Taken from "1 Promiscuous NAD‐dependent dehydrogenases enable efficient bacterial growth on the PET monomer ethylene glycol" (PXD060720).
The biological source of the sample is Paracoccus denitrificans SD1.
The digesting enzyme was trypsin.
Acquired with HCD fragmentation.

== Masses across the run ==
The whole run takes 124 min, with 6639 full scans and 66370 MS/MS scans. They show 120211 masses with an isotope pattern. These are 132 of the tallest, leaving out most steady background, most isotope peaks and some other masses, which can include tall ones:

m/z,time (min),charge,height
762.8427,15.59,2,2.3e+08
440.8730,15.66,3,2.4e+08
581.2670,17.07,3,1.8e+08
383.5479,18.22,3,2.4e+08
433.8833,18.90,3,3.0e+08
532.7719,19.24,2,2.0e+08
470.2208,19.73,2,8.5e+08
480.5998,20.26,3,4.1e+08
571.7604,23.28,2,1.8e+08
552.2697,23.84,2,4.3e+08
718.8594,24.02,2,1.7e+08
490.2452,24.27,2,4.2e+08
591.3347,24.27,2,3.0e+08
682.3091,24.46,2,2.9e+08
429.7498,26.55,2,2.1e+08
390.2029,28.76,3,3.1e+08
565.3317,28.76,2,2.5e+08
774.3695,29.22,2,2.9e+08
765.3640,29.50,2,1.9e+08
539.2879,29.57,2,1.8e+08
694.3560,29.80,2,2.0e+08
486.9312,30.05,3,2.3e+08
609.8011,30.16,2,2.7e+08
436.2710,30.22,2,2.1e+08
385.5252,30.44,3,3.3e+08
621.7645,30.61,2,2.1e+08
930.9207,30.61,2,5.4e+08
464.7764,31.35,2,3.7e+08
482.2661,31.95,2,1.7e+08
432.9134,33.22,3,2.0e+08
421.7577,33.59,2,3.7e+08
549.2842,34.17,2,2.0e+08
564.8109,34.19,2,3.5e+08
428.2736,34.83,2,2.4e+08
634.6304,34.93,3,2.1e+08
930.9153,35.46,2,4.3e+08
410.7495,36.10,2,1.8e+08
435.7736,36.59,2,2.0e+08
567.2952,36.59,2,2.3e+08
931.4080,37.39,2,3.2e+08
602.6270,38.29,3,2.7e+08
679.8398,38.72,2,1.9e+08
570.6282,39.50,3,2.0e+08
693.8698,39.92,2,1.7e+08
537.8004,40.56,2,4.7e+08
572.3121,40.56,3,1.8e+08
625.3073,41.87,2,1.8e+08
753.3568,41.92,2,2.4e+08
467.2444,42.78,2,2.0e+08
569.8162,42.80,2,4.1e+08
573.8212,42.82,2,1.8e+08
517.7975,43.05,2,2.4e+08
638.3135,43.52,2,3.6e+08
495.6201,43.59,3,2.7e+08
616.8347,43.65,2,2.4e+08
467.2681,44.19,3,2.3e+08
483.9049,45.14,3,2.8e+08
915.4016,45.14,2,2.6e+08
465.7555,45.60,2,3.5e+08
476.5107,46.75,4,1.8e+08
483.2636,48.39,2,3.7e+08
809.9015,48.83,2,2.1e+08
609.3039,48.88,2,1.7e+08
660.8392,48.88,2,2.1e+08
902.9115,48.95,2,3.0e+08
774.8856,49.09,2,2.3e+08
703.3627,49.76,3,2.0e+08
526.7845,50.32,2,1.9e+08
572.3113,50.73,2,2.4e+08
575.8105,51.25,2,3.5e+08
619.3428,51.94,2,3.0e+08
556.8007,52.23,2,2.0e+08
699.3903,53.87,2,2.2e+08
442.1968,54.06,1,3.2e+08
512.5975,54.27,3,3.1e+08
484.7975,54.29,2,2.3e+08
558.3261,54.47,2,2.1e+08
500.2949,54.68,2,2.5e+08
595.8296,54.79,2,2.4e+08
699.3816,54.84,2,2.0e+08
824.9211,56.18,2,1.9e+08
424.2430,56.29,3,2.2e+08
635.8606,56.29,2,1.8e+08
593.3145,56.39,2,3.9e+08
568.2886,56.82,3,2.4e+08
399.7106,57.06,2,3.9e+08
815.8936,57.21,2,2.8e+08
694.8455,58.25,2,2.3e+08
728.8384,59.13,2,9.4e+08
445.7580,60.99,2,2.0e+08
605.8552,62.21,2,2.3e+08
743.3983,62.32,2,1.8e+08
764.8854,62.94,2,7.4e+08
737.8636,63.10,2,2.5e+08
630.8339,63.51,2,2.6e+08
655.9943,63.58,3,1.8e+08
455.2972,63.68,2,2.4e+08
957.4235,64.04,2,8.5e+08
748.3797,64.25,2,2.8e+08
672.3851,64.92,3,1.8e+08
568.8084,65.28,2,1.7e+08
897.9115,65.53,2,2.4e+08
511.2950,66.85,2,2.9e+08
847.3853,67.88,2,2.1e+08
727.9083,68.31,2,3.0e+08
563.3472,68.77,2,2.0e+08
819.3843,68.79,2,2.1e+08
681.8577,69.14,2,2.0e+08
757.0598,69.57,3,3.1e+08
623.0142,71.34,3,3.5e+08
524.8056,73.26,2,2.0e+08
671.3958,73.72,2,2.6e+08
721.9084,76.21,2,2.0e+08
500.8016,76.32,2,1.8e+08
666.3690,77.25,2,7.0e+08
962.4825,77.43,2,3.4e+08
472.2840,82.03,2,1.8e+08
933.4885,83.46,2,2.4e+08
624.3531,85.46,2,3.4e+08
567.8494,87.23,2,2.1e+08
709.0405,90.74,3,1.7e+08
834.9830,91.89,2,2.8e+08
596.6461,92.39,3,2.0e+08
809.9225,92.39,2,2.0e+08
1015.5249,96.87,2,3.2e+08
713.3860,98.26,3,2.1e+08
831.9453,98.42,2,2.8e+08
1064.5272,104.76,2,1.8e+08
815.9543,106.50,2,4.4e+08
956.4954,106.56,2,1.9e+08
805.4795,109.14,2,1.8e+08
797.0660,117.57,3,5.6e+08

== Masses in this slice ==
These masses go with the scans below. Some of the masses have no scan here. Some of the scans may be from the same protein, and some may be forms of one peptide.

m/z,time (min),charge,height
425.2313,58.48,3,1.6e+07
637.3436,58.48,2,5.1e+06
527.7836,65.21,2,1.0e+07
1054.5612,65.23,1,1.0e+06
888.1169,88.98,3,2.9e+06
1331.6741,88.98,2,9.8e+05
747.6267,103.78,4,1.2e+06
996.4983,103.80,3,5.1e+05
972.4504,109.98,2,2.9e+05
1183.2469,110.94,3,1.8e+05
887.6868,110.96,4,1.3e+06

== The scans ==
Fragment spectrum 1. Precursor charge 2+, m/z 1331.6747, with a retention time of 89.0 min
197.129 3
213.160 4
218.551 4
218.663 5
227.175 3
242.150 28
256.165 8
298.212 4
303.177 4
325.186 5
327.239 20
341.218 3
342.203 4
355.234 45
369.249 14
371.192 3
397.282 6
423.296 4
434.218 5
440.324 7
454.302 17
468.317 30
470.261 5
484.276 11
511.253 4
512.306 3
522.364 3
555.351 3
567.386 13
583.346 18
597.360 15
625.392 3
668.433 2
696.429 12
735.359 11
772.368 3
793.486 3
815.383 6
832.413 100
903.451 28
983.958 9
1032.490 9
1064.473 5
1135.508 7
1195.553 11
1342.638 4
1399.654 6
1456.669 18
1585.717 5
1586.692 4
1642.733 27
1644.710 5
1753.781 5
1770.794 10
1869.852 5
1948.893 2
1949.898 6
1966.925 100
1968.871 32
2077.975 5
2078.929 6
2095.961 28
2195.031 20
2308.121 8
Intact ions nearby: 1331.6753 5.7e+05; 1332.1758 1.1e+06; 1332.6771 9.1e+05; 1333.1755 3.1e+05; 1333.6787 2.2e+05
Ion assignments: 303.177 y2+, 434.218 y3+, 735.359 y6+, 832.413 y7+, 903.451 y8+, 1032.490 y9+, 1195.553 y10+, 1342.638 y11+, 1399.654 y12+, 1456.669 y13+, 1585.717 y14+, 1642.733 y15+, 1770.794 y16+, 1869.852 y17+, 1966.925 y18+, 983.958 y18++, 2095.961 y19+, 2195.031 y20+, 2308.121 y21+, 242.150 b3+, 355.234 b4+, 468.317 b5+, 567.386 b6+, 696.429 b7+, 793.486 b8+, 815.383 y7-NH3+, 1753.781 y16-NH3+, 1948.893 y18-H2O+, 1949.898 y18-NH3+, 2078.929 y19-NH3+, 327.239 a4+, 440.324 a5+, 668.433 a7+, 197.129 int. PV, 213.160 int. IV, 227.175 int. II, 256.165 int. AAI, 298.212 int. AII, 325.186 int. PVQ, 342.203 int. IVE, 369.249 int. AAII, 397.282 int. AIIV, 511.253 int. PVQGE
Interpretation: VAAIIVEPVQGEGGFYEAPPGFMQR - 0.99

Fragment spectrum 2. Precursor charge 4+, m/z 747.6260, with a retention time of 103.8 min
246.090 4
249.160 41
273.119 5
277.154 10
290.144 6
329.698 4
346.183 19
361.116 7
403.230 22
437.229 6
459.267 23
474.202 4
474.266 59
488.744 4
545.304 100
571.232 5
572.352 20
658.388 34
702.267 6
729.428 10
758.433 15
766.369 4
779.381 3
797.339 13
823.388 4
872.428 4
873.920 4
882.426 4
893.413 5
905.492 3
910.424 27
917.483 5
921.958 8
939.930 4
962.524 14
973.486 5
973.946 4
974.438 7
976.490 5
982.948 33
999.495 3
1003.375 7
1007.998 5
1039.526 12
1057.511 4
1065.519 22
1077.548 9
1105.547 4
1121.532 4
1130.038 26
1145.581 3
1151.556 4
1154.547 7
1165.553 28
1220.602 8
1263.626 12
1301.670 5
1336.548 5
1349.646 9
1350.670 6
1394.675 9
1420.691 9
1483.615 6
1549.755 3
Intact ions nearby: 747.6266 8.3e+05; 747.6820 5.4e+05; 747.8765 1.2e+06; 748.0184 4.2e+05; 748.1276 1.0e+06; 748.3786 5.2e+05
Ion assignments: 290.144 y2+, 403.230 y3+, 474.266 y4+, 545.304 y5+, 658.388 y6+, 329.698 y6++, 729.428 y7+, 973.486 y9+, 1145.581 y11+, 1301.670 y13+, 917.483 y18++, 246.090 b2+, 361.116 b3+, 474.202 b4+, 797.339 b6+, 910.424 b7+, 1154.547 b9+, 1549.755 b13+, 872.428 b15++, 921.958 b16++, 1007.998 b18++, 1065.519 b19++, 1130.038 b20++, 1165.553 b21++, 273.119 y2-NH3+, 999.495 b18-NH3++, 1121.532 b20-NH3++, 882.426 a7+, 437.229 int. IWH
Interpretation: MNDIWHLPFPNALHGVTADEALAALDR - 0.99

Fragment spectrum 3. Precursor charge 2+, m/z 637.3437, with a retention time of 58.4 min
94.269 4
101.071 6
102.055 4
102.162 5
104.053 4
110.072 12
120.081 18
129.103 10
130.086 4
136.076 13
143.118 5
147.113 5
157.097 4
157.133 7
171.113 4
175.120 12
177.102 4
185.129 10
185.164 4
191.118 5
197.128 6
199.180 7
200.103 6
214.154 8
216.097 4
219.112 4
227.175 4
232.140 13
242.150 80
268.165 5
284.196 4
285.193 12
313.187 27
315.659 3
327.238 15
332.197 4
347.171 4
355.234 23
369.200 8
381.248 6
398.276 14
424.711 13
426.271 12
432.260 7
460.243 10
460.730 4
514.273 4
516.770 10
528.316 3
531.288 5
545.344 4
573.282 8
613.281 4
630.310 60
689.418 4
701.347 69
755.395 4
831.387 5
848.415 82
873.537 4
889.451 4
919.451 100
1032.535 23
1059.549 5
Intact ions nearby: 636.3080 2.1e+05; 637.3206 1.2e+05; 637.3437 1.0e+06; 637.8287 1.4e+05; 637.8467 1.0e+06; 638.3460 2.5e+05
Ion assignments: 175.120 y1+, 232.140 y2+, 369.200 y3+, 573.282 y5+, 630.310 y6+, 315.659 y6++, 701.347 y7+, 848.415 y8+, 424.711 y8++, 919.451 y9+, 1032.535 y10+, 516.770 y10++, 242.150 b3+, 355.234 b4+, 426.271 b5+, 613.281 y6-NH3+, 831.387 y8-NH3+, 101.071 a2+, 214.154 a3+, 327.238 a4+, 398.276 a5+, 143.118 int. GI-CO, 157.133 int. IA-CO, 171.113 int. GI, 185.129 int. IA, 191.118 int. AF-CO, 199.180 int. II-CO, 219.112 int. AF, 227.175 int. II, 284.196 int. GII, 332.197 int. IAF, 347.171 int. AFAG, 110.072 immonium H, 120.081 immonium F
Interpretation: AGIIAFAGGFHGR - 0.99

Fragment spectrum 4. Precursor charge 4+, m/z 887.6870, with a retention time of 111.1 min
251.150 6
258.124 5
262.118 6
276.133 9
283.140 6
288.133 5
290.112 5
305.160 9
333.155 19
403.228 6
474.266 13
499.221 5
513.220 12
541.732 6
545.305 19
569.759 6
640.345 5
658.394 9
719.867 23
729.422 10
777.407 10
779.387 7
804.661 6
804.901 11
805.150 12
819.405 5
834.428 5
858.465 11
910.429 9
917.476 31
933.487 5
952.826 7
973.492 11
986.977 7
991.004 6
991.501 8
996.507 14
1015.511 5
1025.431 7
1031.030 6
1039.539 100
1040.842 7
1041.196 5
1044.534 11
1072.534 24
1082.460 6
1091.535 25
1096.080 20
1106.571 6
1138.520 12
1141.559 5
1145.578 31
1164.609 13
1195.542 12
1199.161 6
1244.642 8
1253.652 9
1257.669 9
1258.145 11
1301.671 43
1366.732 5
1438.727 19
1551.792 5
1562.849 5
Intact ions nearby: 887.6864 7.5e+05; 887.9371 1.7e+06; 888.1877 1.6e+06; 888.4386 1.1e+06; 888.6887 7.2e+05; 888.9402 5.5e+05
Relative to scan 2, the neutral mass is about 560.24 Da heavier. Shared peaks include scan 2's y4+, y5+, y6+, y7+, y9+, y11+, y13+ and y18++.
Ion assignments: 403.228 y3+, 474.266 y4+, 545.305 y5+, 658.394 y6+, 729.422 y7+, 858.465 y8+, 973.492 y9+, 1044.534 y10+, 1145.578 y11+, 1244.642 y12+, 1301.671 y13+, 1438.727 y14+, 719.867 y14++, 1551.792 y15+, 917.476 y18++, 991.004 y19++, 1039.539 y20++, 1096.080 y21++, 1164.609 y22++, 952.826 y26+++, 996.507 y27+++, 1072.534 y29+++, 1091.535 y30+++, 276.133 b3+, 333.155 b4+, 1031.030 y20-NH3++, 258.124 b3-H2O+, 305.160 a4+, 251.150 int. HL, 262.118 int. GFG, 283.140 int. PNA, 640.345 int. PFPNAL, 991.501 y19++ M+1
Interpretation: AGFGPMMNDIWHLPFPNALHGVTADEALAALDR - 0.99

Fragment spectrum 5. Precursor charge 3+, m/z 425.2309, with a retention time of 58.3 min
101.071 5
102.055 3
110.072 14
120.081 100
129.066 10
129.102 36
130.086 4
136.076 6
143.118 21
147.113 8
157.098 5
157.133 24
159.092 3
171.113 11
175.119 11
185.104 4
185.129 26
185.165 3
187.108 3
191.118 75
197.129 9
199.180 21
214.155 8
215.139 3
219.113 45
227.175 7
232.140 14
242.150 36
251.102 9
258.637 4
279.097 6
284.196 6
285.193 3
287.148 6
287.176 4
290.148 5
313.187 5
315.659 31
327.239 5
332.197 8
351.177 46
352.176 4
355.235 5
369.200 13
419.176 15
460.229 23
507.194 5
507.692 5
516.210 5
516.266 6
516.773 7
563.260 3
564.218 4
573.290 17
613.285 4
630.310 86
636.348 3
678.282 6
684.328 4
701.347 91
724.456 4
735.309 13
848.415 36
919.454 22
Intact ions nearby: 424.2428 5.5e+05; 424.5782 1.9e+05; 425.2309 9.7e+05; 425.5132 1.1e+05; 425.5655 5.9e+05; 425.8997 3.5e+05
The same neutral mass as scan 3, in a different charge state and at about the same time. Recurring here: scan 3's y3+, y5+, y6+, y6++, y7+, y8+, y9+ and y10++.
Ion assignments: 175.119 y1+, 232.140 y2+, 369.200 y3+, 185.104 y3++, 516.266 y4+, 258.637 y4++, 573.290 y5+, 287.148 y5++, 630.310 y6+, 315.659 y6++, 701.347 y7+, 351.177 y7++, 848.415 y8+, 919.454 y9+, 460.229 y9++, 516.773 y10++, 129.066 b2+, 242.150 b3+, 355.235 b4+, 352.176 y3-NH3+, 613.285 y6-NH3+, 101.071 a2+, 214.155 a3+, 327.239 a4+, 143.118 int. GI-CO, 157.133 int. IA-CO, 171.113 int. GI, 185.129 int. IA, 191.118 int. AF-CO, 199.180 int. II-CO, 219.113 int. AF, 227.175 int. II, 284.196 int. GII, 290.148 int. AFA, 332.197 int. IAF, 110.072 immonium H, 120.081 immonium F
Interpretation: AGIIAFAGGFHGR - 0.99

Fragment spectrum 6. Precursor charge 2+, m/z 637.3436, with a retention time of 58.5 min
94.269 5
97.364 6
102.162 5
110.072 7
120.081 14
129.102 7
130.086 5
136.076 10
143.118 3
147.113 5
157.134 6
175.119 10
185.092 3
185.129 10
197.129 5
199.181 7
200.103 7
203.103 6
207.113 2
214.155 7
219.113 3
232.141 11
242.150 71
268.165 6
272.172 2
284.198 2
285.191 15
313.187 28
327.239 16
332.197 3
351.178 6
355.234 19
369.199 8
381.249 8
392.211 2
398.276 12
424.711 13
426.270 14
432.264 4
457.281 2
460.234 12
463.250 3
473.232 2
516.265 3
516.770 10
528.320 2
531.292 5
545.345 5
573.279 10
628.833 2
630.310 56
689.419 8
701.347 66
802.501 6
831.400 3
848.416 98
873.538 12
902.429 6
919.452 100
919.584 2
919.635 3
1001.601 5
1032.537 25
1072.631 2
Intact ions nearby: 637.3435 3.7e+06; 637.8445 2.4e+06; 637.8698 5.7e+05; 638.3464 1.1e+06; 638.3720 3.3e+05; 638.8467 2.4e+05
Same precursor as scan 3 and at about the same time. The peaks in common include scan 3's y3+, y6+, y7+, y8+, y8++, y9+, y10+ and y10++.
Ion assignments: 175.119 y1+, 232.141 y2+, 369.199 y3+, 516.265 y4+, 630.310 y6+, 701.347 y7+, 351.178 y7++, 848.416 y8+, 424.711 y8++, 919.452 y9+, 460.234 y9++, 1032.537 y10+, 516.770 y10++, 242.150 b3+, 355.234 b4+, 426.270 b5+, 902.429 y9-NH3+, 214.155 a3+, 327.239 a4+, 398.276 a5+, 628.833 prec-NH3++, 157.134 int. IA-CO, 185.129 int. IA, 219.113 int. AF, 284.198 int. GII, 332.197 int. IAF, 110.072 immonium H, 120.081 immonium F
Interpretation: AGIIAFAGGFHGR - 0.99

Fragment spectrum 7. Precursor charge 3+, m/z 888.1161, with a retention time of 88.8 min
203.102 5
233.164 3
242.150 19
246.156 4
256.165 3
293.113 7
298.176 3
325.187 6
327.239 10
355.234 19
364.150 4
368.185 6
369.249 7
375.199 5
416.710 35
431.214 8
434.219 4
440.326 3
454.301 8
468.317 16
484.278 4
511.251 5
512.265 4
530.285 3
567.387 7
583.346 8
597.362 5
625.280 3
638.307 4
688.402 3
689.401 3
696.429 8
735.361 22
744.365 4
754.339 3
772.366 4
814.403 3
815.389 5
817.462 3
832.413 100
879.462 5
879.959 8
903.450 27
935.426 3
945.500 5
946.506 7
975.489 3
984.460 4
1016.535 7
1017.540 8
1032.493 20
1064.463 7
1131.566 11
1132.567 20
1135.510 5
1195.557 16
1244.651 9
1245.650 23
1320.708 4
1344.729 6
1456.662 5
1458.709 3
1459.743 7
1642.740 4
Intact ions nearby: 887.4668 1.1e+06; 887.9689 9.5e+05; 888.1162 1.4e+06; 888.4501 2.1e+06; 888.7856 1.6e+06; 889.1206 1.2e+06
The same neutral mass as scan 1, at another charge and at about the same time. Shared peaks include scan 1's y3+, y6+, y7+, y8+, y9+, y10+, y13+ and y15+.
Ion assignments: 434.219 y3+, 638.307 y5+, 735.361 y6+, 368.185 y6++, 832.413 y7+, 416.710 y7++, 903.450 y8+, 1032.493 y9+, 1195.557 y10+, 1456.662 y13+, 1642.740 y15+, 935.426 y17++, 242.150 b3+, 355.234 b4+, 468.317 b5+, 567.387 b6+, 696.429 b7+, 1320.708 b14+, 815.389 y7-NH3+, 327.239 a4+, 440.326 a5+, 256.165 int. AAI, 293.113 int. YE, 325.187 int. PVQ, 364.150 int. YEA, 369.249 int. AAII, 511.251 int. PVQGE
Interpretation: VAAIIVEPVQGEGGFYEAPPGFMQR - 0.99
Probably mixed in: TTLDVLDAEQSLLEAR, 2+, precursor 887.46. Ions: 203.102 b2+, 246.156 y2+, 375.199 y3+, 431.214 b4+, 530.285 b5+, 688.402 y6+, 945.500 y8+, 1016.535 y9+, 1131.566 y10+, 1244.651 y11+

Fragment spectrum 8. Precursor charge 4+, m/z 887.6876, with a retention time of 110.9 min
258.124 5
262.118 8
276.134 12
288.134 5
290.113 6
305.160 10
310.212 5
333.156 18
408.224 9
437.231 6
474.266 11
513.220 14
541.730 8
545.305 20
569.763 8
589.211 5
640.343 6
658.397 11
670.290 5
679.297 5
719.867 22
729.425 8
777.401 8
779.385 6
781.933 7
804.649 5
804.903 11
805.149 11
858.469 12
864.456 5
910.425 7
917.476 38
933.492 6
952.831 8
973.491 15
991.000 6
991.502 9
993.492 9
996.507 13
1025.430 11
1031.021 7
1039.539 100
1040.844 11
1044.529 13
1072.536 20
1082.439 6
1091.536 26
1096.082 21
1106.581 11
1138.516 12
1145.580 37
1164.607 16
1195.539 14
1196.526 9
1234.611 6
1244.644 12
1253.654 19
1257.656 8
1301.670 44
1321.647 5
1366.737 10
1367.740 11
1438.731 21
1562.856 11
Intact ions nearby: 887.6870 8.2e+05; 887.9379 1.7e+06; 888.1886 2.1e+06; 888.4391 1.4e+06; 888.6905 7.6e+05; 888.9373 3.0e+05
The same precursor as scan 4 and at about the same time. The peaks in common include that scan's y19++, y20++, y21++, y22++, y26+++, y27+++, y29+++ and y30+++.
Ion assignments: 474.266 y4+, 545.305 y5+, 658.397 y6+, 729.425 y7+, 858.469 y8+, 973.491 y9+, 1044.529 y10+, 1145.580 y11+, 1244.644 y12+, 1301.670 y13+, 1438.731 y14+, 719.867 y14++, 917.476 y18++, 991.000 y19++, 1039.539 y20++, 1096.082 y21++, 1164.607 y22++, 1257.656 y23++, 952.831 y26+++, 996.507 y27+++, 1072.536 y29+++, 1091.536 y30+++, 276.134 b3+, 333.156 b4+, 679.297 b12++, 1031.021 y20-NH3++, 258.124 b3-H2O+, 670.290 b12-H2O++, 305.160 a4+, 262.118 int. GFG, 437.231 int. IWH, 589.211 int. PMMND, 640.343 int. PFPNAL, 991.502 y19++ M+1
Interpretation: AGFGPMMNDIWHLPFPNALHGVTADEALAALDR - 0.99

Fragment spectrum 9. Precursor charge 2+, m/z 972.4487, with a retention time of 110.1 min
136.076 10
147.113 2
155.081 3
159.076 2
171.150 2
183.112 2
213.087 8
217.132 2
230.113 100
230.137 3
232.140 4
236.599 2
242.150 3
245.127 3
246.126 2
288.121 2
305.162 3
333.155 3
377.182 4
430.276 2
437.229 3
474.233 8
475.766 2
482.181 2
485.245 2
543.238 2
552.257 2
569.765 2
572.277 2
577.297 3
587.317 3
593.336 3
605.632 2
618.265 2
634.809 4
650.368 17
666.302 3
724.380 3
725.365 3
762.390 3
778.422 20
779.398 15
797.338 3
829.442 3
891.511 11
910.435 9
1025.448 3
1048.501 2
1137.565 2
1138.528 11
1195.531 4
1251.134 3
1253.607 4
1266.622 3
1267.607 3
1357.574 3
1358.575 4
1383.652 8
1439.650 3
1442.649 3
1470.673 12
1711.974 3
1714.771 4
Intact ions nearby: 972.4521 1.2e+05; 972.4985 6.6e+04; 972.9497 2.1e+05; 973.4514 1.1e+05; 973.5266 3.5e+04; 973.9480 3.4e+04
Ion assignments: 230.113 y2+, 377.182 y3+, 474.233 y4+, 587.317 y5+, 724.380 y6+, 1383.652 y11+, 333.155 b4+, 1357.574 b12+, 1470.673 b13+, 1714.771 b15+, 213.087 y2-NH3+, 543.238 b6-H2O+, 305.162 a4+, 155.081 int. GP, 217.132 int. PF-CO, 245.127 int. PF, 437.229 int. IWH, 552.257 int. DIWH, 1358.575 b12+ M+1
Interpretation: AGFGPMMNDIWHLPFPN - 0.90

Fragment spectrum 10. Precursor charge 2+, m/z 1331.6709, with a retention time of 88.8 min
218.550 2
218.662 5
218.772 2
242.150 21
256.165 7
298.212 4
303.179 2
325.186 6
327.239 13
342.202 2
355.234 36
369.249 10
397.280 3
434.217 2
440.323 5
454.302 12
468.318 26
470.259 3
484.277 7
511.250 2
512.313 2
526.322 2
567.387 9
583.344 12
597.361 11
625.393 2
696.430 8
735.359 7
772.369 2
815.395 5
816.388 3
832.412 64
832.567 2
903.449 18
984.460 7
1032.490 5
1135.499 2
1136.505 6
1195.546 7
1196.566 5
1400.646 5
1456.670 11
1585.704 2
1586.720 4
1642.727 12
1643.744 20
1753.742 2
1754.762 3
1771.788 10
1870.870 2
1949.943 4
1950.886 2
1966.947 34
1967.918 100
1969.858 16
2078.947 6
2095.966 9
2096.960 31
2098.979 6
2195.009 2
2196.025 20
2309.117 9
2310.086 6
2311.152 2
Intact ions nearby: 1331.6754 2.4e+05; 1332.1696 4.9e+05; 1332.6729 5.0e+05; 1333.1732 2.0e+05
The same neutral mass as scan 7, at another charge and at about the same time. Shared peaks include scan 7's y3+, y6+, y7+, y8+, y9+, y10+, y13+ and y15+.
Ion assignments: 303.179 y2+, 434.217 y3+, 735.359 y6+, 832.412 y7+, 903.449 y8+, 1032.490 y9+, 1195.546 y10+, 1456.670 y13+, 1585.704 y14+, 1642.727 y15+, 2095.966 y19+, 2195.009 y20+, 242.150 b3+, 355.234 b4+, 468.318 b5+, 567.387 b6+, 696.430 b7+, 815.395 y7-NH3+, 327.239 a4+, 440.323 a5+, 256.165 int. AAI, 298.212 int. AII, 325.186 int. PVQ, 342.202 int. IVE, 369.249 int. AAII, 397.280 int. AIIV, 511.250 int. PVQGE, 1643.744 y15+ M+1
Interpretation: VAAIIVEPVQGEGGFYEAPPGFMQR - 0.99

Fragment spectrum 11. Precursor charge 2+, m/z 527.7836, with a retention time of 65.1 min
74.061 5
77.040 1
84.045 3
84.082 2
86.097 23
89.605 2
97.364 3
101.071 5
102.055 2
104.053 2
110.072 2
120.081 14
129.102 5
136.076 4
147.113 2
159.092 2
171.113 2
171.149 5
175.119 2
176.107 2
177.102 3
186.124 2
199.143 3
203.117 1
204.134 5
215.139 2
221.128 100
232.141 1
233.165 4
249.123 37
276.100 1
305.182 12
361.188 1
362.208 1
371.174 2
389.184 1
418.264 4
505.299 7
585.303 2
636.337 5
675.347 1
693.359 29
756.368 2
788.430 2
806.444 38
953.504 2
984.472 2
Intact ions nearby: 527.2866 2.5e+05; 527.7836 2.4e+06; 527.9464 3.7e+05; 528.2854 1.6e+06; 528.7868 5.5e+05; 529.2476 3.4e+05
Ion assignments: 147.113 y1+, 204.134 y2+, 305.182 y3+, 418.264 y4+, 505.299 y5+, 636.337 y6+, 693.359 y7+, 806.444 y8+, 953.504 y9+, 249.123 b2+, 362.208 b3+, 129.102 y1-H2O+, 186.124 y2-H2O+, 675.347 y7-H2O+, 788.430 y8-H2O+, 74.061 a1+, 221.128 a2+, 171.113 int. LG, 215.139 int. LT, 276.100 int. GMS, 389.184 int. LGMS, 84.082 immonium K-NH3, 86.097 immonium L/I, 104.053 immonium M, 120.081 immonium F
Interpretation: TFLGMSLTGK - 0.99

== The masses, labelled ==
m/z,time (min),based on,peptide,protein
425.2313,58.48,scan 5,AGIIAFAGGFHGR,4-aminobutyrate aminotransferase apoenzyme (A1B4I5)
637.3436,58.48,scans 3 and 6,AGIIAFAGGFHGR,4-aminobutyrate aminotransferase apoenzyme (A1B4I5)
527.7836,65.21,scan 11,TFLGMSLTGK,4-aminobutyrate aminotransferase apoenzyme (A1B4I5)
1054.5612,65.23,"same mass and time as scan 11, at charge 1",TFLGMSLTGK,4-aminobutyrate aminotransferase apoenzyme (A1B4I5)
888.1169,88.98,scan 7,VAAIIVEPVQGEGGFYEAPPGFMQR,4-aminobutyrate aminotransferase apoenzyme (A1B4I5)
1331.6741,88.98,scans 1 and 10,VAAIIVEPVQGEGGFYEAPPGFMQR,4-aminobutyrate aminotransferase apoenzyme (A1B4I5)
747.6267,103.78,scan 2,MNDIWHLPFPNALHGVTADEALAALDR,4-aminobutyrate aminotransferase apoenzyme (A1B4I5)
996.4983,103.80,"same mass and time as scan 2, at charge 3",MNDIWHLPFPNALHGVTADEALAALDR,4-aminobutyrate aminotransferase apoenzyme (A1B4I5)
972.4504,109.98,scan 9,AGFGPMMNDIWHLPFPN,4-aminobutyrate aminotransferase apoenzyme (A1B4I5)
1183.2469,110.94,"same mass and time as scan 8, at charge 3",AGFGPMMNDIWHLPFPNALHGVTADEALAALDR,4-aminobutyrate aminotransferase apoenzyme (A1B4I5)
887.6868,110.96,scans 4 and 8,AGFGPMMNDIWHLPFPNALHGVTADEALAALDR,4-aminobutyrate aminotransferase apoenzyme (A1B4I5)

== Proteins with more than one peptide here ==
- Scans 1, 2, 3, 4, 5, 6, 7, 8, 9, 10 and 11: 6 peptides of 4-aminobutyrate aminotransferase apoenzyme (Pden_2338, A1B4I5). These scans cover residues 126-148, 154-186 and 197-221 of its 422 residues.